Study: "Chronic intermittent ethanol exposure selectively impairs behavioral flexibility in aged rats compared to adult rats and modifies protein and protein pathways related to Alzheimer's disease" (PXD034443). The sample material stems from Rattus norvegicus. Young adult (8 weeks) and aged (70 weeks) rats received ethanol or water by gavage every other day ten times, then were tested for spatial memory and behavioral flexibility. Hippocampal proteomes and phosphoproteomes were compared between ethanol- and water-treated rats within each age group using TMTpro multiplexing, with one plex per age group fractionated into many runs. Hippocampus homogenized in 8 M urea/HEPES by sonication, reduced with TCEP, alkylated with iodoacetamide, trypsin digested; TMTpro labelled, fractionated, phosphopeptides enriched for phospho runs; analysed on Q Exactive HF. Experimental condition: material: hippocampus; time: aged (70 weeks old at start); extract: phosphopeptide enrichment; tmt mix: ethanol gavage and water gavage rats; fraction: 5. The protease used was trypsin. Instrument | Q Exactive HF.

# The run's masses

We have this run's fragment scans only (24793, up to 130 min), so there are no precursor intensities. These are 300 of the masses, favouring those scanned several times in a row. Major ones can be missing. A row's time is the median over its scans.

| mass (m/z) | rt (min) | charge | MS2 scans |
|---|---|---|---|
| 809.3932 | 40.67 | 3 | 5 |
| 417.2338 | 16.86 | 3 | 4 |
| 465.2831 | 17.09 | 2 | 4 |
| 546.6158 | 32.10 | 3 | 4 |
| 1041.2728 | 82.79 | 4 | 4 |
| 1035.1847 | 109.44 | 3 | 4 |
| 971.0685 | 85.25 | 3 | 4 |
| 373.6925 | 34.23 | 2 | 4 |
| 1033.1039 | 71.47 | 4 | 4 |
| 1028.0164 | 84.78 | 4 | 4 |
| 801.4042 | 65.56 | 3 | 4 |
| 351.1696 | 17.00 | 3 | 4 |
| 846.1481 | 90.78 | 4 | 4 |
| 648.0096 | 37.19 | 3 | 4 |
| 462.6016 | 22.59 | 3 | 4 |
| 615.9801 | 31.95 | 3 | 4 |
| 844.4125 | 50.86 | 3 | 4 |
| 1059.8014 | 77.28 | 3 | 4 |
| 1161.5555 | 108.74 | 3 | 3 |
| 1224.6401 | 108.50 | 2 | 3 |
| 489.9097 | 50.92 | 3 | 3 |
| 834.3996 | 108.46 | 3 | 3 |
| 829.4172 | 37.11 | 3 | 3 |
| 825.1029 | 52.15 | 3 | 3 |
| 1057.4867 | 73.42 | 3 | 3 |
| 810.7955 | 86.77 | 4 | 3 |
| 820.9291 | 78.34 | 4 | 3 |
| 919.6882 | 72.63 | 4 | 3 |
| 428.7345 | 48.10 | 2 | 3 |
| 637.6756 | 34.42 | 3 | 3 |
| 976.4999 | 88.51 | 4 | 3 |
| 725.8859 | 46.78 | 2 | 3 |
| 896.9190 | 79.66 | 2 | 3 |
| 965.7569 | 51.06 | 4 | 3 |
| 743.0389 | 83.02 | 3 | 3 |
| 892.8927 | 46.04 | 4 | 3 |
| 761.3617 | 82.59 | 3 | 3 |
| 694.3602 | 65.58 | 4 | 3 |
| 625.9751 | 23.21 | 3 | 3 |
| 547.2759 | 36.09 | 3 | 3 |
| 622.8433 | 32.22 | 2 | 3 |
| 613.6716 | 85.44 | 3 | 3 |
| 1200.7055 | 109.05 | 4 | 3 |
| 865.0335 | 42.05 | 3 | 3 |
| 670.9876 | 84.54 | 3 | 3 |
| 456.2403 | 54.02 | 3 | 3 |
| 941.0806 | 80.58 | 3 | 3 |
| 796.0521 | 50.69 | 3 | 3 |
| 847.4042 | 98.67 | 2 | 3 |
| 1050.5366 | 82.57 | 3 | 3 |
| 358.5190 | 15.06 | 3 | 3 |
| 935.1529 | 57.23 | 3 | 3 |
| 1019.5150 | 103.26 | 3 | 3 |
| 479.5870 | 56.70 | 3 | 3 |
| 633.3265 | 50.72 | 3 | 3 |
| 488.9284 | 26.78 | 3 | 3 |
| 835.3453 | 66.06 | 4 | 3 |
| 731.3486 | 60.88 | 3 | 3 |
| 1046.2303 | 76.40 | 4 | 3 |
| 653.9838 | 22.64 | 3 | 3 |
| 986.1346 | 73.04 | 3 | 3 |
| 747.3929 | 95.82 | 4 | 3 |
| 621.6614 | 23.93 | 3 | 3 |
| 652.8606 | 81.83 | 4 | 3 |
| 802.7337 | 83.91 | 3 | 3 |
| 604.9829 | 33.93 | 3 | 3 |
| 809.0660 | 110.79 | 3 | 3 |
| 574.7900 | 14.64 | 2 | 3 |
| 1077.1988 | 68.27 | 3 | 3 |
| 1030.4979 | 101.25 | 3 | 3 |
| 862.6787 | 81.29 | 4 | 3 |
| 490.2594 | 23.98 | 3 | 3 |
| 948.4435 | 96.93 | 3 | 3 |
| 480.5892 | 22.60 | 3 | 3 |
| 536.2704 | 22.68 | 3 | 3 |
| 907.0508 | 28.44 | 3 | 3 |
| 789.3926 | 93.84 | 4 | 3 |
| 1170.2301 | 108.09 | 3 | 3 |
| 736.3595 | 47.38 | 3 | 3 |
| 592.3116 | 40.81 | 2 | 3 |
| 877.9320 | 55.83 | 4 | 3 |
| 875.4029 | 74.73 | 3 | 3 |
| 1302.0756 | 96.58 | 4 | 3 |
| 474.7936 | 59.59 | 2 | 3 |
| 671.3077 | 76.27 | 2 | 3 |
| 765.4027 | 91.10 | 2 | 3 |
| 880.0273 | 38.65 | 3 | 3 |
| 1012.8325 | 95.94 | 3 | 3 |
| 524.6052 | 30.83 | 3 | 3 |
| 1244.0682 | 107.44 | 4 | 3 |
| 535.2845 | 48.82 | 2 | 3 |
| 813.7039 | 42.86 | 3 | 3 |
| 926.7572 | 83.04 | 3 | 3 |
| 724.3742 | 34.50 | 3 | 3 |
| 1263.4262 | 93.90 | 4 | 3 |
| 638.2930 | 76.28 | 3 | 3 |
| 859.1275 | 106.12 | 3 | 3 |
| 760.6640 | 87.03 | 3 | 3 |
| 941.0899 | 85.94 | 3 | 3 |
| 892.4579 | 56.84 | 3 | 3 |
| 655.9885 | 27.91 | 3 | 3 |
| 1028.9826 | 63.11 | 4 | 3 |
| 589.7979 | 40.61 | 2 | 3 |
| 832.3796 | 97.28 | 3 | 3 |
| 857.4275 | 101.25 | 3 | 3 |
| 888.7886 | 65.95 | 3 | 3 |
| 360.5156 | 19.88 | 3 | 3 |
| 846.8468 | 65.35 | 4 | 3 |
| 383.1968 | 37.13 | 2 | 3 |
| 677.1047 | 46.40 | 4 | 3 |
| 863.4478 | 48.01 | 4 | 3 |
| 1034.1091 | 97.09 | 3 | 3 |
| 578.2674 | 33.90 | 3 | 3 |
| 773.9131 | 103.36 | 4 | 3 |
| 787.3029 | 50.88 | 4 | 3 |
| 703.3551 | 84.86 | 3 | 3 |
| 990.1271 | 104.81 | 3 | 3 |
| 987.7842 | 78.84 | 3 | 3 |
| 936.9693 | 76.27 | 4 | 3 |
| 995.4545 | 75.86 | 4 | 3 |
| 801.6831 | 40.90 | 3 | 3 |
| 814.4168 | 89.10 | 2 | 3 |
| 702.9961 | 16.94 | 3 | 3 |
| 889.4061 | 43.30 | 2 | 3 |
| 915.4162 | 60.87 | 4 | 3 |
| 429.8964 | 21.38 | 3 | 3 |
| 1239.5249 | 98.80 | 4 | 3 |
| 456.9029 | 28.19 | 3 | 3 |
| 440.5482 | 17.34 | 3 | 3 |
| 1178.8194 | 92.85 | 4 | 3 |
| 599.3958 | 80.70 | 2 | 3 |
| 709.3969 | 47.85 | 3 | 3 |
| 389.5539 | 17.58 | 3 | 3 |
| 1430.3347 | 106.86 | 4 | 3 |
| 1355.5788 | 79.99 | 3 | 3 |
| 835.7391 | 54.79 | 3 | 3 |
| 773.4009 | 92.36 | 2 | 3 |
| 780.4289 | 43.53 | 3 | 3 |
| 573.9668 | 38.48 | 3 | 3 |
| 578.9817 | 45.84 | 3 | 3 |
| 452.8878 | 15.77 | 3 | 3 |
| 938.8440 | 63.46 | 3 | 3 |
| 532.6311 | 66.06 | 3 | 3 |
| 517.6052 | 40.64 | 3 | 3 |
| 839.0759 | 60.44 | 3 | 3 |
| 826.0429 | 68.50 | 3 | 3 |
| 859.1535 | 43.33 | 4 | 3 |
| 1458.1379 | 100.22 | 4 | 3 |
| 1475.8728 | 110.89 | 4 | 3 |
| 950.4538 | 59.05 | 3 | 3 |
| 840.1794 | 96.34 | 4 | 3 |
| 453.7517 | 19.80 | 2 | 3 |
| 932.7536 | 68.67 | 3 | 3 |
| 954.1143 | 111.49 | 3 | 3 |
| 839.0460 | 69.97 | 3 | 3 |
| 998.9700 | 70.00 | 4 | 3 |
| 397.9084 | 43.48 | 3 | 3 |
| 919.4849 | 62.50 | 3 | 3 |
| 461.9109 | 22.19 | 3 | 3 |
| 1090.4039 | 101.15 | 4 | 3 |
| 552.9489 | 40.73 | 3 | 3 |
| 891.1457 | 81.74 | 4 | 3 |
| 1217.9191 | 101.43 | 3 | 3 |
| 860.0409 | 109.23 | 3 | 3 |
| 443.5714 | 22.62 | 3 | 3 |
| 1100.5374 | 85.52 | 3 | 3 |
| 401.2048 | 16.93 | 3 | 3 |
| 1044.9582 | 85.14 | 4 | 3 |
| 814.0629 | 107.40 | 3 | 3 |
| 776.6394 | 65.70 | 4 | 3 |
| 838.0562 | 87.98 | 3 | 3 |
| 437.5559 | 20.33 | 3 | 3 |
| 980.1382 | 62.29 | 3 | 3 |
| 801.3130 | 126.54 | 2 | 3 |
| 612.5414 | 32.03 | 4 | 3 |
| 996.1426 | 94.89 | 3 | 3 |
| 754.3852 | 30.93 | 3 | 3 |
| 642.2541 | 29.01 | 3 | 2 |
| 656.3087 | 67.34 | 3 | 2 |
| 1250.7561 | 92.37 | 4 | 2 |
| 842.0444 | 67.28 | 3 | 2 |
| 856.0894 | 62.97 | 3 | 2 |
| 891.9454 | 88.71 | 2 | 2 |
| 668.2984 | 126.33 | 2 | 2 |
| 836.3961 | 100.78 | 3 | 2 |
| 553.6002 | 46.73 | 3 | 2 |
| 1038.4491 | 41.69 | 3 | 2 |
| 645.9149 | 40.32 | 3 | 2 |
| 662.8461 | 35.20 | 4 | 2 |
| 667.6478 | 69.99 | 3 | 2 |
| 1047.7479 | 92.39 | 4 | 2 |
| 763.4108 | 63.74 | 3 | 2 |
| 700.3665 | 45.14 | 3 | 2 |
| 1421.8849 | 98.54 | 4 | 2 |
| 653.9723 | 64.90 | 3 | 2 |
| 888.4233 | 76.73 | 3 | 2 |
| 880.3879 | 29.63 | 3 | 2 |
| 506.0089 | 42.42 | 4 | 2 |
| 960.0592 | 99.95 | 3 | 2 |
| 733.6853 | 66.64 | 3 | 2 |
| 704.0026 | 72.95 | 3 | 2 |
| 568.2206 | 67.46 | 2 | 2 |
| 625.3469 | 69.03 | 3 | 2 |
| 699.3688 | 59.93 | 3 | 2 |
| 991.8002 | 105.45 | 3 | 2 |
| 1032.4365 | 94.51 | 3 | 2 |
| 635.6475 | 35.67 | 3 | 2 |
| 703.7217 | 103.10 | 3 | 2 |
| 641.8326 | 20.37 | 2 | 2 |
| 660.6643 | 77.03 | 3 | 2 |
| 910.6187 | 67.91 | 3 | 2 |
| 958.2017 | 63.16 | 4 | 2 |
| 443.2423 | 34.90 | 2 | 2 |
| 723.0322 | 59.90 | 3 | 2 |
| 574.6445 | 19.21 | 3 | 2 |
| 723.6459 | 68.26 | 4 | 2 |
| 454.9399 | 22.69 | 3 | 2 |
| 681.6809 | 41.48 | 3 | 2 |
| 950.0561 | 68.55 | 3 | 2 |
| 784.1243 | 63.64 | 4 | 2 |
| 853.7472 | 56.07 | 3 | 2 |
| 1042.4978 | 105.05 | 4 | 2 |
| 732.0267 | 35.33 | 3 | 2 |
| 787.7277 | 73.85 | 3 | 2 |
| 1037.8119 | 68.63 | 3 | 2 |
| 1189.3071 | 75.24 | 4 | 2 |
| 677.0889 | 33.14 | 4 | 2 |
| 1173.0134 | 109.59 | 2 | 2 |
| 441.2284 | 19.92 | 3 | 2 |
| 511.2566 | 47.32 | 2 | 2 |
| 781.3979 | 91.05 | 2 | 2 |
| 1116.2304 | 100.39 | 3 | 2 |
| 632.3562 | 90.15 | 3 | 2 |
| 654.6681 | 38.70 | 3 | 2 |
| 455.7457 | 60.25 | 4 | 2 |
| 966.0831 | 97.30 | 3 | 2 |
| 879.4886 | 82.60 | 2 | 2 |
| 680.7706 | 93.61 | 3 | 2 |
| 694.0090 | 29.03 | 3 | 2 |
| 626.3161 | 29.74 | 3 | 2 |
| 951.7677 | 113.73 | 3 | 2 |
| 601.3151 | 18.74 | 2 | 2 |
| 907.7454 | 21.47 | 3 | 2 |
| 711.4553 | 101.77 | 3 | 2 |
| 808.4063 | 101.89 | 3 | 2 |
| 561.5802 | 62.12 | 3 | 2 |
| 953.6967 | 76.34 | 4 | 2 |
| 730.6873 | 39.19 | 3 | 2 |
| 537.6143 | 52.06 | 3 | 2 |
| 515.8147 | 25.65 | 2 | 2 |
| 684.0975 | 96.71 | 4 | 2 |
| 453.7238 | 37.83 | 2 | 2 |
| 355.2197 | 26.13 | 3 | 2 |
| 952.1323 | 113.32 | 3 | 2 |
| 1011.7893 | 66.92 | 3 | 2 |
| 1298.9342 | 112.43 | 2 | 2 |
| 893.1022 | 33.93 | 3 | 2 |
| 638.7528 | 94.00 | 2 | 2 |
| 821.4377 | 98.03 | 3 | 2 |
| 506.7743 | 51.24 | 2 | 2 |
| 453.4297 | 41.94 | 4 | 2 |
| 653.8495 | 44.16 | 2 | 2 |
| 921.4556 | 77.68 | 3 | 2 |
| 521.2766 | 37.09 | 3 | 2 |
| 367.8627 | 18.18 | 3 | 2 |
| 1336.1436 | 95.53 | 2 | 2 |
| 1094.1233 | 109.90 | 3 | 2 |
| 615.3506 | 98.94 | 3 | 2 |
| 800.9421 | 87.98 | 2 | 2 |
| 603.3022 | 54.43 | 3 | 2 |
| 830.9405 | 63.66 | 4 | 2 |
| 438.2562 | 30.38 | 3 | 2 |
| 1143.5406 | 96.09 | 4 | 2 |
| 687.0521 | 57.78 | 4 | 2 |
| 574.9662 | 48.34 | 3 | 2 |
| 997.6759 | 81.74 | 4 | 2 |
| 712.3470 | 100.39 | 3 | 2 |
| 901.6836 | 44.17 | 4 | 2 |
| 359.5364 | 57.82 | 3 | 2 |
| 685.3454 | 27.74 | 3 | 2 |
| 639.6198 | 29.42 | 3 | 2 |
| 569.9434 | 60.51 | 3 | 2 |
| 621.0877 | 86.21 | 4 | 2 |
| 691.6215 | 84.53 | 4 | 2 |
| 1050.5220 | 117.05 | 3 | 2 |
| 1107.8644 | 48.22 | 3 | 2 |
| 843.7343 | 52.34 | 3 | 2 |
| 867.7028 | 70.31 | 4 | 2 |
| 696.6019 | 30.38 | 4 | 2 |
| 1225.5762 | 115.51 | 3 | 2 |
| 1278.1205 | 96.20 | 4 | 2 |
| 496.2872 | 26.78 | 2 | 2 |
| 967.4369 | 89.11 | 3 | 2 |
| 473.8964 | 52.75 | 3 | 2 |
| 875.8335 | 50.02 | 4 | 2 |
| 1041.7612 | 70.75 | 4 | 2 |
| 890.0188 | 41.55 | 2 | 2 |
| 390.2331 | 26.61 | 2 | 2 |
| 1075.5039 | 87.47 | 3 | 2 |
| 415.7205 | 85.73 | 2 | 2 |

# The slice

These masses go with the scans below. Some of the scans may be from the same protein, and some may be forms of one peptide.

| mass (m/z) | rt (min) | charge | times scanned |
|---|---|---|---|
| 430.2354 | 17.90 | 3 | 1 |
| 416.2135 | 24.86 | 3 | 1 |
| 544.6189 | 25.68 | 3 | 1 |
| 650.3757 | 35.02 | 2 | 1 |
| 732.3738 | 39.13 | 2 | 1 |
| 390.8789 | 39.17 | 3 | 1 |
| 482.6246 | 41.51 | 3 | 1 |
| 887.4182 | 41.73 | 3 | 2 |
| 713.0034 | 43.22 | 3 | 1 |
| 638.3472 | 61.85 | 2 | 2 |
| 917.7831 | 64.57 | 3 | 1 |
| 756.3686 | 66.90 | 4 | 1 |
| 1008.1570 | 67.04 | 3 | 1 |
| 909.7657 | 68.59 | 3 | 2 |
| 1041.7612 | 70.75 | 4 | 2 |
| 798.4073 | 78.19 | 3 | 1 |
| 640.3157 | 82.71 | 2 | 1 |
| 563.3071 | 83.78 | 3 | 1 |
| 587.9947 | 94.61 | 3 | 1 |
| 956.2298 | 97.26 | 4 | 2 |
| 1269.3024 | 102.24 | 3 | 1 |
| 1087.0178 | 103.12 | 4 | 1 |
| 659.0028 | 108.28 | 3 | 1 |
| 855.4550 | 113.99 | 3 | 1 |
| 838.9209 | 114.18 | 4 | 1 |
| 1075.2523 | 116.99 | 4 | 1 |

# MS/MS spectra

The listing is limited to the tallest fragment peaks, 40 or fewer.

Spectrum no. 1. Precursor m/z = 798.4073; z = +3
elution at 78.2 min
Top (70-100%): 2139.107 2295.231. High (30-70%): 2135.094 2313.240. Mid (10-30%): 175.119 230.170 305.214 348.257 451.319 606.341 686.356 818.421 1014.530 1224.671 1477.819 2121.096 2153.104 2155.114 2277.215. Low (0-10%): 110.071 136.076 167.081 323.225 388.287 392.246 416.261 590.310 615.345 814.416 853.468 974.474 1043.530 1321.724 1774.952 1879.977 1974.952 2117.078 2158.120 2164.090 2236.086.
Assignments:
| m/z | ion |
|---|---|
| 1477.819 | y(9) |
| 175.119 | y(1) |
| 305.214 | cleaved tag |
| 818.421 | b(5)-H3PO4 |
| 416.261 | y(3) |
| 1879.977 | b(11)-H3PO4 |
| 1774.952 | y(12)-H3PO4 |
| 590.310 | b(3)-H3PO4 |
| 392.246 | b(1) |
| 853.468 | y(11)++ |
Interpretation: (tmtpro)-SES(ph)LDEEEK(tmtpro)LELQR
ID confidence: 90%
Source protein: cAMP regulated phosphoprotein 21 (Arpp21, A0A0G2JVX9)

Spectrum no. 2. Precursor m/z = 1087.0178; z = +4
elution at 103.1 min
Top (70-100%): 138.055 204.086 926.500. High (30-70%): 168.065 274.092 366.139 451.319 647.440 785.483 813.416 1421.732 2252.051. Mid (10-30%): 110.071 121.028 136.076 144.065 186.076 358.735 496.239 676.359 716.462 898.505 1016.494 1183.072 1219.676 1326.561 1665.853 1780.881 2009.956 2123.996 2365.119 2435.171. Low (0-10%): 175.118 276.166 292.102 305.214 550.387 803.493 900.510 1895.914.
Assignments:
| m/z | ion |
|---|---|
| 926.500 | b(6) |
| 451.319 | y(1) |
| 647.440 | y(3) |
| 1421.732 | b(11) |
| 813.416 | b(5) |
| 2435.171 | b(20) |
| 136.076 | immonium Y |
| 716.462 | y(4)-H3PO4 |
| 1665.853 | b(13) |
| 1780.881 | b(14) |
| 496.239 | PPVSD internal |
| 898.505 | a(6) |
| 676.359 | b(4) |
| 1219.676 | b(9) |
| 358.735 | y(4)-H3PO4++ |
| 110.071 | immonium H |
| 1016.494 | y(6) |
| 305.214 | cleaved tag |
| 803.493 | y(5)-H3PO4 |
| 550.387 | y(2) |
Interpretation: (tmtpro)-AQGDHLPPVSDPFDNNNQIAYVDQSDSVDSS(ph)PVK(tmtpro) picked at isotope +1
ID confidence: 35%
Runners-up: (tmtpro)-AQGDHLPPVSDPFDN(deam)NNQIAYVDQSDSVDS(ph)SPVK(tmtpro) - 30%; (tmtpro)-AQGDHLPPVSDPFDNN(deam)NQIAYVDQSDSVDS(ph)SPVK(tmtpro) - 15%; (tmtpro)-AQGDHLPPVSDPFDNNN(deam)QIAYVDQSDSVDS(ph)SPVK(tmtpro) - 5%
Source protein: ubiquitinyl hydrolase 1 (Usp31, D3ZU27)

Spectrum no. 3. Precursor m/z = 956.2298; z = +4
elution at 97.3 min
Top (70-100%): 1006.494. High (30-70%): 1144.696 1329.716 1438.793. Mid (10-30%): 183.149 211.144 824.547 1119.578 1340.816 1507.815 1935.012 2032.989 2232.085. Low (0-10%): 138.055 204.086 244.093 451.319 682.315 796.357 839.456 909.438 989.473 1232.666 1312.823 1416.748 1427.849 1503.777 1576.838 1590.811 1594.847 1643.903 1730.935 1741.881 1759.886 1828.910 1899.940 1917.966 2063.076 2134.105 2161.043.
Assignments:
| m/z | ion |
|---|---|
| 1006.494 | y(9) |
| 1329.716 | y(12) |
| 1438.793 | b(8) |
| 1144.696 | b(6)-H3PO4 |
| 824.547 | b(2) |
| 2232.085 | b(16) |
| 1507.815 | b(9)-H2O |
| 1340.816 | b(8)-H3PO4 |
| 1119.578 | y(10) |
| 2032.989 | b(14) |
| 211.144 | PL internal |
| 1935.012 | b(14)-H3PO4 |
| 183.149 | PL-CO internal |
| 2134.105 | b(16)-H3PO4 |
| 796.357 | y(7) |
| 1416.748 | y(13) |
| 1741.881 | b(11)-H2O |
| 1759.886 | b(11) |
| 1828.910 | b(12)-H2O |
| 1503.777 | y(14) |
| 1899.940 | b(13)-H2O |
| 1590.811 | y(15) |
| 1427.849 | b(9)-H3PO4 |
| 2161.043 | b(15) |
| 1917.966 | b(13) |
| 1594.847 | b(10)-H2O |
| 989.473 | y(9)-NH3 |
| 682.315 | y(6) |
| 909.438 | y(8) |
| 2063.076 | b(15)-H3PO4 |
| 1232.666 | y(11) |
| 244.093 | DQ internal |
Interpretation: (tmtpro)-SK(tmtpro)PPGS(ph)PVSSM(ox)SADQASSSPLLPLNSGEFSR
ID confidence: 95%
Source protein: Tether containing UBX domain for GLUT4 (Aspscr1, A6HLH6)

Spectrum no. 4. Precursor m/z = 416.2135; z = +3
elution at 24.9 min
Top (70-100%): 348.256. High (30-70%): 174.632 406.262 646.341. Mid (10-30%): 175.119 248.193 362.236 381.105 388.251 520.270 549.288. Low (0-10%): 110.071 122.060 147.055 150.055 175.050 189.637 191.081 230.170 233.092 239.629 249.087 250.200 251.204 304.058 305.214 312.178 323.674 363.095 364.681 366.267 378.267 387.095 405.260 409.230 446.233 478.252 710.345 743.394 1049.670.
Assignments:
| m/z | ion |
|---|---|
| 406.262 | b(1) |
| 646.341 | y(6)-H3PO4 |
| 549.288 | y(5)-H3PO4 |
| 175.119 | y(1) |
| 743.394 | y(7)-H3PO4 |
| 409.230 | y(3) |
| 378.267 | a(1) |
| 305.214 | cleaved tag |
| 239.629 | y(4)-H3PO4++ |
| 478.252 | y(4)-H3PO4 |
| 323.674 | y(6)-H3PO4++ |
| 312.178 | y(2) |
| 110.071 | immonium H |
Interpretation: (tmtpro)-TPPAS(ph)PHR
ID confidence: 99%
Source protein: Enhancer trap locus 4 (Etl4, A0A8I6GEH8)

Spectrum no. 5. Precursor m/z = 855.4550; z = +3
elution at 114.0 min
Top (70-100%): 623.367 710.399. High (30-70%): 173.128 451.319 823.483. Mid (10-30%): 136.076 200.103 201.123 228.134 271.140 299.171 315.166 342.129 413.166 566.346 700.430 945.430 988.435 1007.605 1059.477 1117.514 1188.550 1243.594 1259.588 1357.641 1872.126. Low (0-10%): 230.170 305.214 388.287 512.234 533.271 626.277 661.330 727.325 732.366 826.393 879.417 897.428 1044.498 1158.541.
Assignments: no ion series assigned
Interpretation: none found

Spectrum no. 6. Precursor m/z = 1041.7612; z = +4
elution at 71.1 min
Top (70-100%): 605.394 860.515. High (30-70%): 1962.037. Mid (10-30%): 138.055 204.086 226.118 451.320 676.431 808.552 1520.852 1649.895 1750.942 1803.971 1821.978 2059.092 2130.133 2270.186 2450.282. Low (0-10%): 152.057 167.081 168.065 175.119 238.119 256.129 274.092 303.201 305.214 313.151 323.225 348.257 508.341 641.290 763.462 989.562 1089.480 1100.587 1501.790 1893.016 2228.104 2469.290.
Assignments:
| m/z | ion |
|---|---|
| 605.394 | y(3) |
| 860.515 | y(6) |
| 1962.037 | b(14)-H3PO4 |
| 1821.978 | b(12) |
| 2130.133 | b(16)-H3PO4 |
| 1750.942 | b(11) |
| 1803.971 | b(12)-H2O |
| 808.552 | b(2) |
| 2059.092 | b(15)-H3PO4 |
| 1649.895 | b(10) |
| 226.118 | PQ internal |
| 1520.852 | b(9) |
| 676.431 | y(4) |
| 451.320 | y(1) |
| 989.562 | y(7) |
| 348.257 | a(1) |
| 305.214 | cleaved tag |
| 238.119 | PSA-H2O internal |
| 508.341 | y(2) |
| 763.462 | y(5) |
| 303.201 | y(3)++ |
| 2228.104 | b(16) |
| 313.151 | PQS internal |
| 1893.016 | b(13) |
| 641.290 | PQSAQE internal |
| 1100.587 | y(8)-NH3 |
| 256.129 | PSA internal |
Interpretation: (tmtpro)-AK(tmtpro)PAAQSEEETAAS(ph)PAAS(ph)PTPQSAQEPSAPGK(tmtpro)
ID confidence: 60%
Runners-up: (tmtpro)-AK(tmtpro)PAAQSEEETAAS(ph)PAASPT(ph)PQSAQEPSAPGK(tmtpro) - 25%; (tmtpro)-AK(tmtpro)PAAQSEEETAAS(ph)PAASPTPQS(ph)AQEPSAPGK(tmtpro) - 10%
The doubt is over which residue is modified.
Source protein: Eukaryotic translation initiation factor 3 subunit B (Eif3b, Q4G061)

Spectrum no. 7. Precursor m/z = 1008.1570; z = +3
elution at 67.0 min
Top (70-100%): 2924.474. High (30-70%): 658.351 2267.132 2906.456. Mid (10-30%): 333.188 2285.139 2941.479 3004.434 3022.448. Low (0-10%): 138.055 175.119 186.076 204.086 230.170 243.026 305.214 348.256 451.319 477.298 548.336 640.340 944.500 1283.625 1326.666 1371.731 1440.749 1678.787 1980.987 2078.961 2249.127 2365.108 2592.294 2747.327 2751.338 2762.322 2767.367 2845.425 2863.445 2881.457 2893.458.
Assignments:
| m/z | ion |
|---|---|
| 658.351 | y(6) |
| 2267.132 | b(21)-H3PO4 |
| 3022.448 | prec |
| 333.188 | y(3) |
| 1980.987 | y(20)-H3PO4 |
| 2592.294 | b(24)-H3PO4 |
| 944.500 | b(7) |
| 1371.731 | b(10) |
| 1326.666 | y(14) |
| 640.340 | y(6)-H2O |
| 2365.108 | b(21) |
| 548.336 | b(3) |
| 175.119 | y(1) |
| 1440.749 | b(11)-H3PO4 |
| 1678.787 | b(13)-H2O |
| 305.214 | cleaved tag |
| 2078.961 | y(20) |
| 477.298 | b(2) |
Interpretation: (tmtpro)-TAAPSPDRRDS(ph)ASPGAASGLDPLDSAR
ID confidence: 45%
Runners-up: (tmtpro)-TAAPSPDRRDSAS(ph)PGAASGLDPLDSAR - 40%
The doubt is over which residue is modified.
Source protein: Potassium/sodium hyperpolarization-activated cyclic nucleotide-gated channel 2 (Hcn2, Q9JKA9)

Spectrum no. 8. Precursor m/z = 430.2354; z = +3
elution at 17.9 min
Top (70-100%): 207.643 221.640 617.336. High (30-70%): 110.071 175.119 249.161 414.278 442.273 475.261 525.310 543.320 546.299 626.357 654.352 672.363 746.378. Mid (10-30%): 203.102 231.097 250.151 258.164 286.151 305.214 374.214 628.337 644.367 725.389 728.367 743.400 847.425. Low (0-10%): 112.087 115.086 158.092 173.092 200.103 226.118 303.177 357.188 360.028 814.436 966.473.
Assignments:
| m/z | ion |
|---|---|
| 617.336 | y(6) |
| 221.640 | b(1)++ |
| 525.310 | b(2)-H2O |
| 442.273 | b(1) |
| 546.299 | y(5) |
| 475.261 | y(4) |
| 110.071 | immonium H |
| 746.378 | y(7) |
| 175.119 | y(1) |
| 543.320 | b(2) |
| 672.363 | b(3) |
| 654.352 | b(3)-H2O |
| 414.278 | a(1) |
| 847.425 | y(8) |
| 374.214 | y(3) |
| 743.400 | b(4) |
| 305.214 | cleaved tag |
| 725.389 | b(4)-H2O |
| 286.151 | y(2)-NH3 |
| 203.102 | TE-CO internal |
| 728.367 | y(7)-H2O |
| 231.097 | TE internal |
| 644.367 | a(3) |
| 158.092 | y(1)-NH3 |
| 303.177 | y(2) |
| 357.188 | y(3)-NH3 |
| 200.103 | AQ internal |
| 112.087 | immonium R-NH3 |
| 173.092 | AT internal |
| 814.436 | b(5) |
Interpretation: (tmtpro)-HTEAATAQR
ID confidence: 99%
Source protein: Heterogeneous nuclear ribonucleoprotein D0 (Hnrnpd, Q9JJ54)

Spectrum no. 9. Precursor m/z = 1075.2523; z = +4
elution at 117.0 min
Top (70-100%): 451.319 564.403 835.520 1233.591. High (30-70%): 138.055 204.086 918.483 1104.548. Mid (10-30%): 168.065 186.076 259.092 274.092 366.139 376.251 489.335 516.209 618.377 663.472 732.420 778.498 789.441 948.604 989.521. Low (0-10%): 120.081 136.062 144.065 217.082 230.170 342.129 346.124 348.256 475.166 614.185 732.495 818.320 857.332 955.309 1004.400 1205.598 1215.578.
Assignments:
| m/z | ion |
|---|---|
| 1233.591 | b(9) |
| 835.520 | y(5) |
| 564.403 | y(2) |
| 451.319 | y(1) |
| 918.483 | b(6) |
| 1104.548 | b(8) |
| 778.498 | y(4) |
| 948.604 | y(6) |
| 789.441 | b(5) |
| 618.377 | b(3) |
| 989.521 | b(7) |
| 663.472 | y(3) |
| 489.335 | b(2) |
| 732.420 | b(4) |
| 259.092 | EE internal |
| 376.251 | b(1) |
| 120.081 | immonium F |
| 1205.598 | a(9) |
| 1215.578 | b(9)-H2O |
| 346.124 | SEE internal |
| 614.185 | PS(ph)FSD internal |
| 348.256 | a(1) |
| 217.082 | SE internal |
| 342.129 | DEP internal |
| 475.166 | SEEE internal |
Interpretation: (tmtpro)-ALENGEADEPS(ph)FSDPEDFVDDVSEEELLGDVLK(tmtpro)
ID confidence: 35%
Runners-up: (tmtpro)-ALENGEADEPSFS(ph)DPEDFVDDVSEEELLGDVLK(tmtpro) - 30%; (tmtpro)-ALENGEADEPSFSDPEDFVDDVS(ph)EEELLGDVLK(tmtpro) - 25%
The doubt is over which residue is modified.
Source protein: Eukaryotic translation initiation factor 3 subunit B (Eif3b, Q4G061)

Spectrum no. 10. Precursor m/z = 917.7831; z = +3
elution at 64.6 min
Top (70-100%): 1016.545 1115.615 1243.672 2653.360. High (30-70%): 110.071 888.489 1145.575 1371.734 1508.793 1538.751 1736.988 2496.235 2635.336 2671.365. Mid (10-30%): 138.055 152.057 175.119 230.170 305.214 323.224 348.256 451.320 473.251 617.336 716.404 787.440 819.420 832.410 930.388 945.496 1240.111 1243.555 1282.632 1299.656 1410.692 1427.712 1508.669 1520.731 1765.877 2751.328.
Assignments:
| m/z | ion |
|---|---|
| 1016.545 | y(10) |
| 1243.672 | y(12) |
| 1115.615 | y(11) |
| 110.071 | immonium H |
| 1371.734 | y(13) |
| 1538.751 | b(12)-H3PO4 |
| 888.489 | y(9) |
| 1145.575 | b(9)-H3PO4 |
| 1508.793 | y(14) |
| 1410.692 | b(11)-H3PO4 |
| 787.440 | y(8) |
| 617.336 | y(6) |
| 175.119 | y(1) |
| 1282.632 | b(10)-H3PO4 |
| 945.496 | b(7)-H3PO4 |
| 716.404 | y(7) |
| 305.214 | cleaved tag |
| 832.410 | b(6)-H3PO4 |
| 1765.877 | b(14)-H3PO4 |
| 2751.328 | prec |
| 1508.669 | b(11) |
| 930.388 | b(6) |
| 1243.555 | b(9) |
| 819.420 | y(15)++ |
Interpretation: (tmtpro)-T(ph)GSEGNLAEHQQVQTAVATAAQR
ID confidence: 60%
Runners-up: (tmtpro)-TGS(ph)EGNLAEHQQVQTAVATAAQR - 35%
The doubt is over which residue is modified.
Source protein: Enhancer trap locus 4 (Etl4, A0A8I6GEH8)

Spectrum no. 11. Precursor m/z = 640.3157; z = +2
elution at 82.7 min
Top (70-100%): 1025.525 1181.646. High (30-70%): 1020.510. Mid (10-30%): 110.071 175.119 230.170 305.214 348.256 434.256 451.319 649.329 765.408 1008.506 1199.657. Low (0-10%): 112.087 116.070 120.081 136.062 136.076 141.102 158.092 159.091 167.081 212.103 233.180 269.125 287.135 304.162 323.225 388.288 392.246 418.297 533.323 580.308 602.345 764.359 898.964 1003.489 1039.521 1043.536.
Assignments:
| m/z | ion |
|---|---|
| 175.119 | y(1) |
| 305.214 | cleaved tag |
| 765.408 | b(4)-H3PO4 |
| 649.329 | y(5)-H3PO4 |
| 533.323 | b(2) |
| 136.076 | immonium Y |
| 418.297 | b(1) |
| 580.308 | y(4) |
| 112.087 | immonium R-NH3 |
| 602.345 | b(3)-H3PO4 |
| 764.359 | y(6)-H3PO4 |
| 304.162 | y(2) |
| 158.092 | y(1)-NH3 |
| 287.135 | y(2)-NH3 |
Interpretation: (tmtpro)-IDS(ph)YIER
ID confidence: 99%
Source protein: Mast/stem cell growth factor receptor (Kit, Q63116)

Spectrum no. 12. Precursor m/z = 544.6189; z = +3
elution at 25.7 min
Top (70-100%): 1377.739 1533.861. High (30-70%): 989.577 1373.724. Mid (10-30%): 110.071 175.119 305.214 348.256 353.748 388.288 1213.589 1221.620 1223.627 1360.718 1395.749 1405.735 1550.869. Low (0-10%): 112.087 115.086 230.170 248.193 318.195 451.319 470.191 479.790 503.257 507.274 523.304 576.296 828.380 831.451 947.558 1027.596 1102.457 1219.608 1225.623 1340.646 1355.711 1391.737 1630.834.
Assignments:
| m/z | ion |
|---|---|
| 175.119 | y(1) |
| 305.214 | cleaved tag |
| 110.071 | immonium H |
| 353.748 | y(3)++ |
| 1027.596 | y(6)-H2O |
| 479.790 | y(5)++ |
| 112.087 | immonium R-NH3 |
| 1340.646 | b(6)-H2O |
| 828.380 | b(5)-H3PO4 |
| 576.296 | b(3)-H3PO4 |
| 523.304 | y(6)++ |
Interpretation: (tmtpro)-S(ph)N(deam)SHDK(tmtpro)VR
ID confidence: 35%
Source protein: S-phase cyclin A-associated protein in the ER (Scaper, A0ABK0M1U7), if the peptide is right

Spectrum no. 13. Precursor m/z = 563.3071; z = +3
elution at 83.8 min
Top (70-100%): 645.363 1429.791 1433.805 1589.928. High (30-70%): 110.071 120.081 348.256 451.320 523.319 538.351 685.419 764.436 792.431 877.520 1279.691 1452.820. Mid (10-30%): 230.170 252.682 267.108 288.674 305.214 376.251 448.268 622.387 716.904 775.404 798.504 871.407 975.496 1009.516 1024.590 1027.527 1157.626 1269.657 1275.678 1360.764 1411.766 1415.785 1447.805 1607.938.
Assignments:
| m/z | ion |
|---|---|
| 645.363 | b(3)-H3PO4 |
| 792.431 | b(4)-H3PO4 |
| 120.081 | immonium F |
| 685.419 | y(3) |
| 538.351 | y(2) |
| 451.320 | y(1) |
| 288.674 | b(2)++ |
| 305.214 | cleaved tag |
| 798.504 | y(4) |
Interpretation: (tmtpro)-RDS(ph)FIFSK(tmtpro)
ID confidence: 99%
Source protein: Mast/stem cell growth factor receptor (Kit, Q63116)

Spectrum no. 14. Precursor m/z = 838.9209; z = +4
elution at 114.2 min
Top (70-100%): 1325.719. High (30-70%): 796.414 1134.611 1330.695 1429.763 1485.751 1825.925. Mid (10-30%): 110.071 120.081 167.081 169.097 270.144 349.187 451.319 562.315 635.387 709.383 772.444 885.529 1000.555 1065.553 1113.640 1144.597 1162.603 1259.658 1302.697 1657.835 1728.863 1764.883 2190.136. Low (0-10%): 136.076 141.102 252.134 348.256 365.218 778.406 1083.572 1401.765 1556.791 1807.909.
Assignments:
| m/z | ion |
|---|---|
| 1325.719 | y(11) |
| 1825.925 | y(16) |
| 1330.695 | b(11)-H3PO4 |
| 796.414 | b(5) |
| 1485.751 | y(12) |
| 1429.763 | b(12)-H3PO4 |
| 1065.553 | b(8)-H3PO4 |
| 562.315 | b(3) |
| 709.383 | b(4) |
| 120.081 | immonium F |
| 885.529 | y(7) |
| 1162.603 | b(9)-H3PO4 |
| 169.097 | PA internal |
| 772.444 | y(6) |
| 635.387 | y(5) |
| 1113.640 | y(9) |
| 270.144 | PAT internal |
| 1728.863 | y(15) |
| 1000.555 | y(8) |
| 110.071 | immonium H |
| 2190.136 | y(20) |
| 1657.835 | y(14) |
| 1259.658 | b(10)-H3PO4 |
| 252.134 | PAT-H2O internal |
| 141.102 | PA-CO internal |
| 1556.791 | y(13) |
| 778.406 | b(5)-H2O |
| 1807.909 | y(16)-H2O |
| 365.218 | PPAV internal |
| 136.076 | immonium Y |
Interpretation: (tmtpro)-DAAFSSLS(ph)PPAVPATAC(cam)PDLDLHYLALR
ID confidence: 65%
Runners-up: (tmtpro)-DAAFSS(ph)LSPPAVPATAC(cam)PDLDLHYLALR - 30%
The doubt is over which residue is modified.
Source protein: TANK-binding kinase 1-binding protein 1 (Tbkbp1, Q6DG50)

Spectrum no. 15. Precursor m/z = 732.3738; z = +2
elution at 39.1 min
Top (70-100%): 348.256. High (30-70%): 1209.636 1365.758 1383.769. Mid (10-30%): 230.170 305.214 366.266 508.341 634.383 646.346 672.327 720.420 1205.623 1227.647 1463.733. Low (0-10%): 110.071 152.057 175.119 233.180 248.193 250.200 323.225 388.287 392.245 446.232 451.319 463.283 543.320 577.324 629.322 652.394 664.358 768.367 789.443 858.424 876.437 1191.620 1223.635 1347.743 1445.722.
Assignments:
| m/z | ion |
|---|---|
| 720.420 | y(4) |
| 646.346 | b(4)-H3PO4 |
| 508.341 | y(2) |
| 1463.733 | prec |
| 305.214 | cleaved tag |
| 577.324 | b(3) |
| 858.424 | b(6)-H3PO4 |
| 392.245 | b(1) |
| 451.319 | y(1) |
| 463.283 | b(2) |
| 789.443 | y(5)-H3PO4 |
Interpretation: (tmtpro)-SANS(ph)PDGK(tmtpro)
ID confidence: 99%
Source protein: Elongation factor 2 (Eef2, P05197)

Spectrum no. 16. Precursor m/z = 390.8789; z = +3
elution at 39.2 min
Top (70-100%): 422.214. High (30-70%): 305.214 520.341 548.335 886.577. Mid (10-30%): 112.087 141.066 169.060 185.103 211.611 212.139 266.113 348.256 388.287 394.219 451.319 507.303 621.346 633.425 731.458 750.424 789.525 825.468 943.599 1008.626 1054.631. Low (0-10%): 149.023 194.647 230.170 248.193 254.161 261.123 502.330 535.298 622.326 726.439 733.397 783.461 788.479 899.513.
Assignments: no ion series assigned
Interpretation: unassigned

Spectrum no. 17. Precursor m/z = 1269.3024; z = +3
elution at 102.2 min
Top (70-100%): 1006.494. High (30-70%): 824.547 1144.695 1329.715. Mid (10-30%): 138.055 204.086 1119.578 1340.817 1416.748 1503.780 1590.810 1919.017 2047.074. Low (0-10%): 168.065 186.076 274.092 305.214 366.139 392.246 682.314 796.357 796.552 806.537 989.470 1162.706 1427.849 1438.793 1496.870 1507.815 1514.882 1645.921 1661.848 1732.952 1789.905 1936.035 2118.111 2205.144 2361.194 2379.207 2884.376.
Compared with scan 3, the neutral mass is about 16.00 Da lighter. The peaks in common include scan 3's y(6), y(7), y(9), y(10), y(12), y(13), y(14) and y(15).
Assignments:
| m/z | ion |
|---|---|
| 1006.494 | y(9) |
| 1144.695 | b(6)-H3PO4 |
| 1329.715 | y(12) |
| 824.547 | b(2) |
| 1590.810 | y(15) |
| 1919.017 | b(14)-H3PO4 |
| 1119.578 | y(10) |
| 1340.817 | b(8)-H3PO4 |
| 1503.780 | y(14) |
| 1416.748 | y(13) |
| 2047.074 | b(15)-H3PO4 |
| 2118.111 | b(16)-H3PO4 |
| 1661.848 | y(16) |
| 796.552 | a(2) |
| 796.357 | y(7) |
| 1514.882 | b(10)-H3PO4 |
| 1438.793 | b(8) |
| 1732.952 | b(12)-H3PO4 |
| 989.470 | y(9)-NH3 |
| 1645.921 | b(11)-H3PO4 |
| 682.314 | y(6) |
| 1427.849 | b(9)-H3PO4 |
| 1789.905 | y(17) |
| 392.246 | b(1) |
| 2205.144 | b(17)-H3PO4 |
| 2884.376 | y(29)-H3PO4 |
| 806.537 | b(2)-H2O |
| 305.214 | cleaved tag |
| 1507.815 | b(9)-H2O |
| 2379.207 | b(19)-H3PO4 |
Interpretation: (tmtpro)-SK(tmtpro)PPGS(ph)PVSSMSADQASSSPLLPLNSGEFSR
ID confidence: 85%
Runners-up: (tmtpro)-SK(tmtpro)PPGSPVS(ph)SMSADQASSSPLLPLNSGEFSR - 10%
The doubt is over which residue is modified.
Source protein: Tether containing UBX domain for GLUT4 (Aspscr1, A6HLH6)

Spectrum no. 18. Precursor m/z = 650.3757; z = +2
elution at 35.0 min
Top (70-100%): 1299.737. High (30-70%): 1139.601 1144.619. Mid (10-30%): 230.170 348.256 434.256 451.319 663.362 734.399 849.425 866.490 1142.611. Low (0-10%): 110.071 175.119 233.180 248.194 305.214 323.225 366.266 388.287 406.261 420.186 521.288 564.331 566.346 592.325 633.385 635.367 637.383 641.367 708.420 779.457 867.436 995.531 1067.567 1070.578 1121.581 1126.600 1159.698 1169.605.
Assignments:
| m/z | ion |
|---|---|
| 1299.737 | prec |
| 451.319 | y(1) |
| 849.425 | b(6) |
| 663.362 | b(4) |
| 434.256 | b(1) |
| 866.490 | y(6) |
| 734.399 | b(5) |
| 566.346 | y(2) |
| 592.325 | b(3) |
| 305.214 | cleaved tag |
| 637.383 | y(3) |
| 708.420 | y(4) |
| 521.288 | b(2) |
| 779.457 | y(5) |
| 406.261 | a(1) |
| 564.331 | a(3) |
| 635.367 | a(4) |
| 641.367 | prec-H2O++ |
Interpretation: (tmtpro)-ESAAADK(tmtpro)
ID confidence: 99%
Source protein: NADH dehydrogenase [ubiquinone] iron-sulfur protein 3, mitochondrial (Ndufs3, D3ZG43)

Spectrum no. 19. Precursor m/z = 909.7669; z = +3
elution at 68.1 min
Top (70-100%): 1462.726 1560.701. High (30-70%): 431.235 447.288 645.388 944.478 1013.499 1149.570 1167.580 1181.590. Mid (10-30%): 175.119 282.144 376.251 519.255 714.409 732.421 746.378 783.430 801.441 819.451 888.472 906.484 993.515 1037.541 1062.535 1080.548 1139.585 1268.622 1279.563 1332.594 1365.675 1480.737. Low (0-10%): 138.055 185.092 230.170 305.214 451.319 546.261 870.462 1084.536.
Assignments:
| m/z | ion |
|---|---|
| 1462.726 | y(15)-H3PO4 |
| 1560.701 | y(15) |
| 944.478 | y(9) |
| 447.288 | b(2) |
| 1181.590 | y(12)-H3PO4 |
| 1013.499 | y(10)-H3PO4 |
| 1167.580 | b(10) |
| 1149.570 | b(10)-H2O |
| 645.388 | b(4) |
| 431.235 | y(4) |
| 1365.675 | y(14)-H3PO4 |
| 714.409 | b(5)-H2O |
| 282.144 | SPP internal |
| 801.441 | b(6)-H2O |
| 1268.622 | y(13)-H3PO4 |
| 1139.585 | a(10) |
| 1279.563 | y(12) |
| 732.421 | b(5) |
| 1080.548 | b(9) |
| 888.472 | b(7)-H2O |
| 376.251 | b(1) |
| 1062.535 | b(9)-H2O |
| 746.378 | y(7) |
| 819.451 | b(6) |
| 175.119 | y(1) |
| 993.515 | b(8) |
| 906.484 | b(7) |
| 546.261 | y(5) |
| 305.214 | cleaved tag |
| 185.092 | SP internal |
| 1084.536 | y(11)-H3PO4 |
Interpretation: (tmtpro)-AAPTSSSSSSPPSPAS(ph)PTSLN(deam)QGAR
ID confidence: 90%
Source protein: Enhancer trap locus 4 (Etl4, A0A8I6GEH8)

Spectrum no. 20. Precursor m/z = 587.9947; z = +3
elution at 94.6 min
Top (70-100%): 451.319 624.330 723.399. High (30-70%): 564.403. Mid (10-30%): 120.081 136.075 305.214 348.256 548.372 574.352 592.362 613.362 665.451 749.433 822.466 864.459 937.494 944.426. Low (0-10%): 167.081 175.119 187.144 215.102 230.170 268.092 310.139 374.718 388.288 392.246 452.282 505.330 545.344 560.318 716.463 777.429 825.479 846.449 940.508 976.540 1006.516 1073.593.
Assignments:
| m/z | ion |
|---|---|
| 723.399 | b(4) |
| 624.330 | b(3) |
| 451.319 | y(1) |
| 564.403 | y(2) |
| 937.494 | b(6) |
| 665.451 | y(3) |
| 822.466 | b(5) |
| 305.214 | cleaved tag |
| 120.081 | immonium F |
| 452.282 | b(1) |
| 940.508 | y(5) |
| 215.102 | DV internal |
| 825.479 | y(4) |
Interpretation: (tmtpro)-FGDVVDC(cam)TLK(tmtpro)
ID confidence: 99%
Source protein: Heterogeneous nuclear ribonucleoprotein D0 (Hnrnpd, Q9JJ54)

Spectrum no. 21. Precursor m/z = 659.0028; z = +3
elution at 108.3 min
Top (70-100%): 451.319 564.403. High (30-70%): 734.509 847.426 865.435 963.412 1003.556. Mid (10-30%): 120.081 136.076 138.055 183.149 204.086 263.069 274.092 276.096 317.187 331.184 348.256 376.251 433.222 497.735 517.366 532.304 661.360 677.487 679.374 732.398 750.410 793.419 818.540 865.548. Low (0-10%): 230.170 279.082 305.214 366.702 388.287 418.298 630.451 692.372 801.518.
Assignments:
| m/z | ion |
|---|---|
| 564.403 | y(2) |
| 451.319 | y(1) |
| 734.509 | y(4) |
| 865.435 | b(6)-H3PO4 |
| 963.412 | b(6) |
| 376.251 | b(1) |
| 120.081 | immonium F |
| 677.487 | y(3) |
| 263.069 | DM(ox) internal |
| 532.304 | b(3)-H3PO4 |
| 679.374 | b(4)-H3PO4 |
| 750.410 | b(5)-H3PO4 |
| 348.256 | a(1) |
| 865.548 | y(5) |
| 305.214 | cleaved tag |
| 279.082 | M(ox)M internal |
Interpretation: (tmtpro)-ASS(ph)FADM(ox)MGILK(tmtpro)
ID confidence: 90%
Runners-up: (tmtpro)-ASS(ph)FADMM(ox)GILK(tmtpro) - 5%
The doubt is over which residue is modified.
Source protein: Mitochondrial fission regulator 1-like (Mtfr1l, Q5XII9)

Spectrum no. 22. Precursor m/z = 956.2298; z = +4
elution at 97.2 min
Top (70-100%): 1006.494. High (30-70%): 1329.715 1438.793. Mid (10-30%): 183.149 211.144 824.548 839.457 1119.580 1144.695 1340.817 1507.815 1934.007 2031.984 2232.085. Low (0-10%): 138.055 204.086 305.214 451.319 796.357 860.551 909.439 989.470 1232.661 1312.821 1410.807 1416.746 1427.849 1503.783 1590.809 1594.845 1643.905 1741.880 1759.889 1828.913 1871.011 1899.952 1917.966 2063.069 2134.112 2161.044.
Same precursor as scan 3 and at about the same time. Shared peaks include scan 3's y(8), y(9), y(10), y(11), y(12), y(13), y(14) and y(15).
Assignments:
| m/z | ion |
|---|---|
| 1006.494 | y(9) |
| 1329.715 | y(12) |
| 1438.793 | b(8) |
| 1144.695 | b(6)-H3PO4 |
| 824.548 | b(2) |
| 2232.085 | b(16) |
| 1340.817 | b(8)-H3PO4 |
| 1507.815 | b(9)-H2O |
| 1119.580 | y(10) |
| 211.144 | PL internal |
| 183.149 | PL-CO internal |
| 2134.112 | b(16)-H3PO4 |
| 1899.952 | b(13)-H2O |
| 796.357 | y(7) |
| 1416.746 | y(13) |
| 1427.849 | b(9)-H3PO4 |
| 1741.880 | b(11)-H2O |
| 1828.913 | b(12)-H2O |
| 1594.845 | b(10)-H2O |
| 1590.809 | y(15) |
| 1410.807 | a(8) |
| 1503.783 | y(14) |
| 2063.069 | b(15)-H3PO4 |
| 989.470 | y(9)-NH3 |
| 2161.044 | b(15) |
| 1759.889 | b(11) |
| 1917.966 | b(13) |
| 909.439 | y(8) |
| 305.214 | cleaved tag |
| 1232.661 | y(11) |
Interpretation: (tmtpro)-SK(tmtpro)PPGS(ph)PVSSM(ox)SADQASSSPLLPLNSGEFSR
ID confidence: 98%
Source protein: Tether containing UBX domain for GLUT4 (Aspscr1, A6HLH6)

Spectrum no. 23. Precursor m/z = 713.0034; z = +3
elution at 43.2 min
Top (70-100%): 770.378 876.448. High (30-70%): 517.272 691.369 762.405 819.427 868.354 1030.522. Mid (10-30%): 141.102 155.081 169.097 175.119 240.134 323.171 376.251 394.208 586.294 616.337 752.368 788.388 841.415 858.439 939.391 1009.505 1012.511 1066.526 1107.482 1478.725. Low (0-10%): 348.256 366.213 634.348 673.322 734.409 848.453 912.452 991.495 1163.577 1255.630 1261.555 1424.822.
Assignments:
| m/z | ion |
|---|---|
| 876.448 | b(9) |
| 770.378 | y(8)-H3PO4 |
| 868.354 | y(8) |
| 517.272 | y(5) |
| 691.369 | b(6) |
| 819.427 | b(8) |
| 1030.522 | b(11) |
| 762.405 | b(7) |
| 1012.511 | b(11)-H2O |
| 1009.505 | y(11)-H3PO4 |
| 841.415 | y(9)-H3PO4 |
| 1107.482 | y(11) |
| 169.097 | PA internal |
| 155.081 | GP internal |
| 586.294 | y(6)-H3PO4 |
| 939.391 | y(9) |
| 323.171 | PGPA internal |
| 394.208 | PGPAA internal |
| 240.134 | PAA internal |
| 616.337 | b(5)-H2O |
| 1066.526 | y(12)-H3PO4 |
| 376.251 | b(1) |
| 858.439 | b(9)-H2O |
| 175.119 | y(1) |
| 141.102 | PA-CO internal |
| 348.256 | a(1) |
| 912.452 | y(10)-H3PO4 |
| 734.409 | a(7) |
| 1261.555 | y(13) |
| 673.322 | y(7)-H3PO4 |
| 1163.577 | y(13)-H3PO4 |
| 634.348 | b(5) |
| 848.453 | a(9) |
Interpretation: (tmtpro)-AGGSGGAGGPGPAAPSS(ph)PSSAR
ID confidence: 95%
Source protein: ubiquitinyl hydrolase 1 (Usp31, D3ZU27)

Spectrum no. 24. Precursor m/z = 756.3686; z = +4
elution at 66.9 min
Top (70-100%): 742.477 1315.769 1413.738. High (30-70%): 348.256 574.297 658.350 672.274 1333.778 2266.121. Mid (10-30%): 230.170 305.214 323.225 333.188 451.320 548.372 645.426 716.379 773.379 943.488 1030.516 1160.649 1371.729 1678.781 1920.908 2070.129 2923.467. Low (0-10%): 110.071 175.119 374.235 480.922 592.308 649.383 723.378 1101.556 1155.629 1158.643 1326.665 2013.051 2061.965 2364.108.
Assignments:
| m/z | ion |
|---|---|
| 658.350 | y(6) |
| 1678.781 | b(13)-H2O |
| 1371.729 | b(10) |
| 1030.516 | y(10) |
| 943.488 | y(9) |
| 333.188 | y(3) |
| 305.214 | cleaved tag |
| 773.379 | y(7) |
| 175.119 | y(1) |
| 2061.965 | b(18)-H2O |
| 1326.665 | y(14) |
| 1101.556 | y(11) |
Interpretation: (tmtpro)-TAAPSPDRRDSAS(ph)PGAASGLDPLDSAR
ID confidence: 50%
Runners-up: (tmtpro)-TAAPS(ph)PDRRDSASPGAASGLDPLDSAR - 20%; (tmtpro)-TAAPSPDRRDS(ph)ASPGAASGLDPLDSAR - 15%
The doubt is over which residue is modified.
Source protein: Potassium/sodium hyperpolarization-activated cyclic nucleotide-gated channel 2 (Hcn2, Q9JKA9)

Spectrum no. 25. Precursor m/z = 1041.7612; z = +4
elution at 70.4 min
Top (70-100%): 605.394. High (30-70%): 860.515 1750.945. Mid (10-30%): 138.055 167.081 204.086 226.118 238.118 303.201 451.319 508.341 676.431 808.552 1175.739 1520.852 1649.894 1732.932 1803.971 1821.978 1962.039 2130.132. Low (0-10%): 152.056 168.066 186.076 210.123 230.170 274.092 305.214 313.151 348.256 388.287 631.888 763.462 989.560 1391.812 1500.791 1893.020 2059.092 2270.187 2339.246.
Assignments:
| m/z | ion |
|---|---|
| 605.394 | y(3) |
| 860.515 | y(6) |
| 1750.945 | b(11) |
| 808.552 | b(2) |
| 1962.039 | b(14)-H3PO4 |
| 1821.978 | b(12) |
| 1520.852 | b(9) |
| 1649.894 | b(10) |
| 1803.971 | b(12)-H2O |
| 676.431 | y(4) |
| 451.319 | y(1) |
| 1732.932 | b(11)-H2O |
| 226.118 | PQ internal |
| 1175.739 | b(6) |
| 2130.132 | b(16)-H3PO4 |
| 303.201 | y(3)++ |
| 508.341 | y(2) |
| 305.214 | cleaved tag |
| 1391.812 | b(8) |
| 763.462 | y(5) |
| 1500.791 | y(12) |
| 313.151 | PQS internal |
| 1893.020 | b(13) |
| 2059.092 | b(15)-H3PO4 |
| 348.256 | a(1) |
| 989.560 | y(7) |
| 631.888 | b(7)++ |
Interpretation: (tmtpro)-AK(tmtpro)PAAQSEEETAAS(ph)PAAS(ph)PTPQSAQEPSAPGK(tmtpro)
ID confidence: 60%
Runners-up: (tmtpro)-AK(tmtpro)PAAQSEEETAAS(ph)PAASPT(ph)PQSAQEPSAPGK(tmtpro) - 25%; (tmtpro)-AK(tmtpro)PAAQSEEETAASPAAS(ph)PT(ph)PQSAQEPSAPGK(tmtpro) - 5%
The doubt is over which residue is modified.
Source protein: Eukaryotic translation initiation factor 3 subunit B (Eif3b, Q4G061)

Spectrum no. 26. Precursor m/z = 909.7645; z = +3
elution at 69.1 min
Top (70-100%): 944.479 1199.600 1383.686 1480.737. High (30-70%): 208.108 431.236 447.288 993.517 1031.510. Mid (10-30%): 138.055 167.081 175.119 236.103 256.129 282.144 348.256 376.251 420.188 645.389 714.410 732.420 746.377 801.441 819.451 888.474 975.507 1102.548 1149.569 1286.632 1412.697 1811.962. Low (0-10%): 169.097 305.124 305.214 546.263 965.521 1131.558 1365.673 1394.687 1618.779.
Same precursor as scan 19. A modification may sit on another residue here, which would move the fragments between the two sites. Recurring here: that scan's b(5), b(6), b(8), y(1), y(4), y(5), y(7) and y(9).
Assignments:
| m/z | ion |
|---|---|
| 1199.600 | y(12) |
| 944.479 | y(9) |
| 1480.737 | y(15) |
| 1383.686 | y(14) |
| 993.517 | b(8) |
| 1031.510 | y(10) |
| 447.288 | b(2) |
| 431.236 | y(4) |
| 1149.569 | b(10)-H3PO4 |
| 1286.632 | y(13) |
| 819.451 | b(6) |
| 975.507 | b(8)-H2O |
| 645.389 | b(4) |
| 376.251 | b(1) |
| 714.410 | b(5)-H2O |
| 732.420 | b(5) |
| 1102.548 | y(11) |
| 801.441 | b(6)-H2O |
| 746.377 | y(7) |
| 256.129 | SPA internal |
| 282.144 | PPS internal |
| 888.474 | b(7)-H2O |
| 348.256 | a(1) |
| 175.119 | y(1) |
| 169.097 | AP internal |
| 1365.673 | y(14)-H2O |
| 546.263 | y(5) |
| 305.214 | cleaved tag |
| 965.521 | a(8) |
Interpretation: (tmtpro)-AAPTSSSSSS(ph)PPSPASPTSLN(deam)QGAR
ID confidence: 90%
Source protein: Enhancer trap locus 4 (Etl4, A0A8I6GEH8)

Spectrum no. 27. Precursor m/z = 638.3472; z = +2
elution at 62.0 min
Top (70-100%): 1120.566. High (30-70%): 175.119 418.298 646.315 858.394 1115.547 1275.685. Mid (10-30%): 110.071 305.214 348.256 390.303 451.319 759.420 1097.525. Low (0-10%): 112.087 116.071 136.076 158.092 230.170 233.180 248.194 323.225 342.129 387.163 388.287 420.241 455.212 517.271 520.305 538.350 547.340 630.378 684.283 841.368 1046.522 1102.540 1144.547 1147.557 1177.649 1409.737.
Assignments:
| m/z | ion |
|---|---|
| 1275.685 | prec |
| 858.394 | y(7) |
| 175.119 | y(1) |
| 646.315 | y(5) |
| 418.298 | b(1) |
| 305.214 | cleaved tag |
| 390.303 | a(1) |
| 759.420 | b(4) |
| 517.271 | y(4) |
| 630.378 | b(3) |
| 841.368 | y(7)-NH3 |
| 342.129 | PDE internal |
| 455.212 | PDEI internal |
| 158.092 | y(1)-NH3 |
| 387.163 | y(3)-NH3 |
| 112.087 | immonium R-NH3 |
| 684.283 | PDEIND internal |
Interpretation: (tmtpro)-IPDEINDR
ID confidence: 99%
Source protein: Programmed cell death protein 10 (Pdcd10, Q6NX65)

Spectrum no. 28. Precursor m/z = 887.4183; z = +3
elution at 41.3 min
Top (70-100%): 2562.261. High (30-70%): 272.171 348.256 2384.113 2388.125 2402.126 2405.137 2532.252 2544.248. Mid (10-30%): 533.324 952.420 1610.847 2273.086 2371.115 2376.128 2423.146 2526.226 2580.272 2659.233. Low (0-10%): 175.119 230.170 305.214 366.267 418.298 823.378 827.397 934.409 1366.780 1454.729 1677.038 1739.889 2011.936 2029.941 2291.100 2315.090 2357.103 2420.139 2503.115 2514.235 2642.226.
Assignments:
| m/z | ion |
|---|---|
| 272.171 | y(2) |
| 1610.847 | b(9) |
| 533.324 | b(2) |
| 952.420 | y(9)-H3PO4 |
| 2291.100 | b(16)-H3PO4 |
| 418.298 | b(1) |
| 2029.941 | y(16)-H3PO4 |
| 175.119 | y(1) |
| 305.214 | cleaved tag |
| 1739.889 | b(10) |
| 823.378 | y(8)-H3PO4 |
| 1366.780 | b(7) |
Interpretation: (tmtpro)-IDASK(tmtpro)NEEDEGHSNSS(ph)PR
ID confidence: 70%
Runners-up: (tmtpro)-IDASK(tmtpro)NEEDEGHS(ph)NSSPR - 10%; (tmtpro)-IDASK(tmtpro)NEEDEGHSNS(ph)SPR - 5%
The doubt is over which residue is modified.
Source protein: Heterogeneous nuclear ribonucleoprotein D0 (Hnrnpd, Q9JJ54)

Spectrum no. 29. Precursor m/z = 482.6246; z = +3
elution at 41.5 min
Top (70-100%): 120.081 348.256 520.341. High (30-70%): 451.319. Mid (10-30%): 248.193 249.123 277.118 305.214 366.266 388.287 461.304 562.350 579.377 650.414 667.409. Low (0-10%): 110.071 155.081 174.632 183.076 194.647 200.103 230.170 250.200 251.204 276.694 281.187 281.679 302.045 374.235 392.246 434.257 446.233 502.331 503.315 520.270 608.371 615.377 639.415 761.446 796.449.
Assignments:
| m/z | ion |
|---|---|
| 120.081 | immonium F |
| 520.341 | b(2) |
| 451.319 | y(1) |
| 305.214 | cleaved tag |
| 650.414 | y(3) |
| 579.377 | y(2) |
| 667.409 | b(3) |
| 562.350 | y(2)-NH3 |
| 277.118 | FE internal |
| 249.123 | FE-CO internal |
| 796.449 | b(4) |
| 281.679 | y(2)-NH3++ |
| 639.415 | a(3) |
| 761.446 | y(4)-H2O |
| 503.315 | b(2)-NH3 |
| 502.331 | b(2)-H2O |
| 200.103 | AQ internal |
Interpretation: SK(tmtpro)FEAQK(tmtpro)
ID confidence: 99%
Source protein: Isocitrate dehydrogenase [NADP] cytoplasmic (Idh1, P41562)

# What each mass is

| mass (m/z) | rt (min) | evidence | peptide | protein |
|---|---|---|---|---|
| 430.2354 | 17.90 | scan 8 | (tmtpro)-HTEAATAQR | Hnrnpd |
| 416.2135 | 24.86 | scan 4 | (tmtpro)-TPPAS(ph)PHR | Etl4 |
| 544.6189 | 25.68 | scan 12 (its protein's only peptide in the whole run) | (tmtpro)-S(ph)N(deam)SHDK(tmtpro)VR (only a guess) | Scaper, if the peptide is right (rests on one peptide) |
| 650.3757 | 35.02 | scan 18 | (tmtpro)-ESAAADK(tmtpro) | Ndufs3 |
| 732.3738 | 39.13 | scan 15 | (tmtpro)-SANS(ph)PDGK(tmtpro) | Eef2 |
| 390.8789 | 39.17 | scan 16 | not assigned | - |
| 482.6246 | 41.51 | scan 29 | SK(tmtpro)FEAQK(tmtpro) | Idh1 |
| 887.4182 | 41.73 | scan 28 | (tmtpro)-IDASK(tmtpro)NEEDEGHSNSS(ph)PR (site uncertain) | Hnrnpd |
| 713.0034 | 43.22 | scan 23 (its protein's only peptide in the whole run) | (tmtpro)-AGGSGGAGGPGPAAPSS(ph)PSSAR | Usp31 (rests on one peptide) |
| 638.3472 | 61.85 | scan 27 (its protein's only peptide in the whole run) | (tmtpro)-IPDEINDR | Pdcd10 (rests on one peptide) |
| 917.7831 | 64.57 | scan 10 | (tmtpro)-T(ph)GSEGNLAEHQQVQTAVATAAQR (site uncertain) | Etl4 |
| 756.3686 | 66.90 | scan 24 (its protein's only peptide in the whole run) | (tmtpro)-TAAPSPDRRDSAS(ph)PGAASGLDPLDSAR (site uncertain) | Hcn2 (rests on one peptide) |
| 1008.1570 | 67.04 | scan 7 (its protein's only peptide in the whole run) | (tmtpro)-TAAPSPDRRDS(ph)ASPGAASGLDPLDSAR (site uncertain) | Hcn2 (rests on one peptide) |
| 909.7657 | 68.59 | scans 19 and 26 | (tmtpro)-AAPTSSSSSS(ph)PPSPASPTSLN(deam)QGAR | Etl4 |
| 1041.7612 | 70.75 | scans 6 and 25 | (tmtpro)-AK(tmtpro)PAAQSEEETAAS(ph)PAAS(ph)PTPQSAQEPSAPGK(tmtpro) (site uncertain) | Eif3b |
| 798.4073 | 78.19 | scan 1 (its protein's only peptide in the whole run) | (tmtpro)-SES(ph)LDEEEK(tmtpro)LELQR | Arpp21 (rests on one peptide) |
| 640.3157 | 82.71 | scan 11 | (tmtpro)-IDS(ph)YIER | Kit |
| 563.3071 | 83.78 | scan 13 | (tmtpro)-RDS(ph)FIFSK(tmtpro) | Kit |
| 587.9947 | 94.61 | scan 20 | (tmtpro)-FGDVVDC(cam)TLK(tmtpro) | Hnrnpd |
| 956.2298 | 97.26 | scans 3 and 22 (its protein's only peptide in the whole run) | (tmtpro)-SK(tmtpro)PPGS(ph)PVSSM(ox)SADQASSSPLLPLNSGEFSR | Aspscr1 (rests on one peptide) |
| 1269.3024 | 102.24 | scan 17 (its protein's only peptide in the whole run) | (tmtpro)-SK(tmtpro)PPGS(ph)PVSSMSADQASSSPLLPLNSGEFSR (site uncertain) | Aspscr1 (rests on one peptide) |
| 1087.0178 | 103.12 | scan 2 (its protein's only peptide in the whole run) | (tmtpro)-AQGDHLPPVSDPFDNNNQIAYVDQSDSVDSS(ph)PVK(tmtpro) picked at isotope +1 (modification uncertain) | Usp31 (rests on one peptide) |
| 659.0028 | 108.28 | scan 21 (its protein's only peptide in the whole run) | (tmtpro)-ASS(ph)FADM(ox)MGILK(tmtpro) (site uncertain) | Mtfr1l (rests on one peptide) |
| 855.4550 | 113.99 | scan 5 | not assigned | - |
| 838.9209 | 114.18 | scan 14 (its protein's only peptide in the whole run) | (tmtpro)-DAAFSSLS(ph)PPAVPATAC(cam)PDLDLHYLALR (site uncertain) | Tbkbp1 (rests on one peptide) |
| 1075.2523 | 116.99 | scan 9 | (tmtpro)-ALENGEADEPS(ph)FSDPEDFVDDVSEEELLGDVLK(tmtpro) (site uncertain) | Eif3b |

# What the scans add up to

- Scans 2 and 23: 2 peptides of ubiquitinyl hydrolase 1 (Usp31, D3ZU27). These scans cover residues 35-56 and 967-1000 of its 1349 residues.
- Scans 4, 10, 19 and 26: 3 peptides of Enhancer trap locus 4 (Etl4, A0A8I6GEH8). These scans cover residues 46-68, 522-529 and 1936-1960 of its 1992 residues.
- Scans 6, 9 and 25: 2 peptides of Eukaryotic translation initiation factor 3 subunit B (Eif3b, Q4G061). These scans cover residues 62-93 and 125-157 of its 797 residues.
- Scans 8, 20 and 28: 3 peptides of Heterogeneous nuclear ribonucleoprotein D0 (Hnrnpd, Q9JJ54). These scans cover residues 66-92 and 118-127 of its 353 residues.
- Scans 11 and 13: 2 peptides of Mast/stem cell growth factor receptor (Kit, Q63116). These scans cover residues 688-695 and 745-751 of its 978 residues.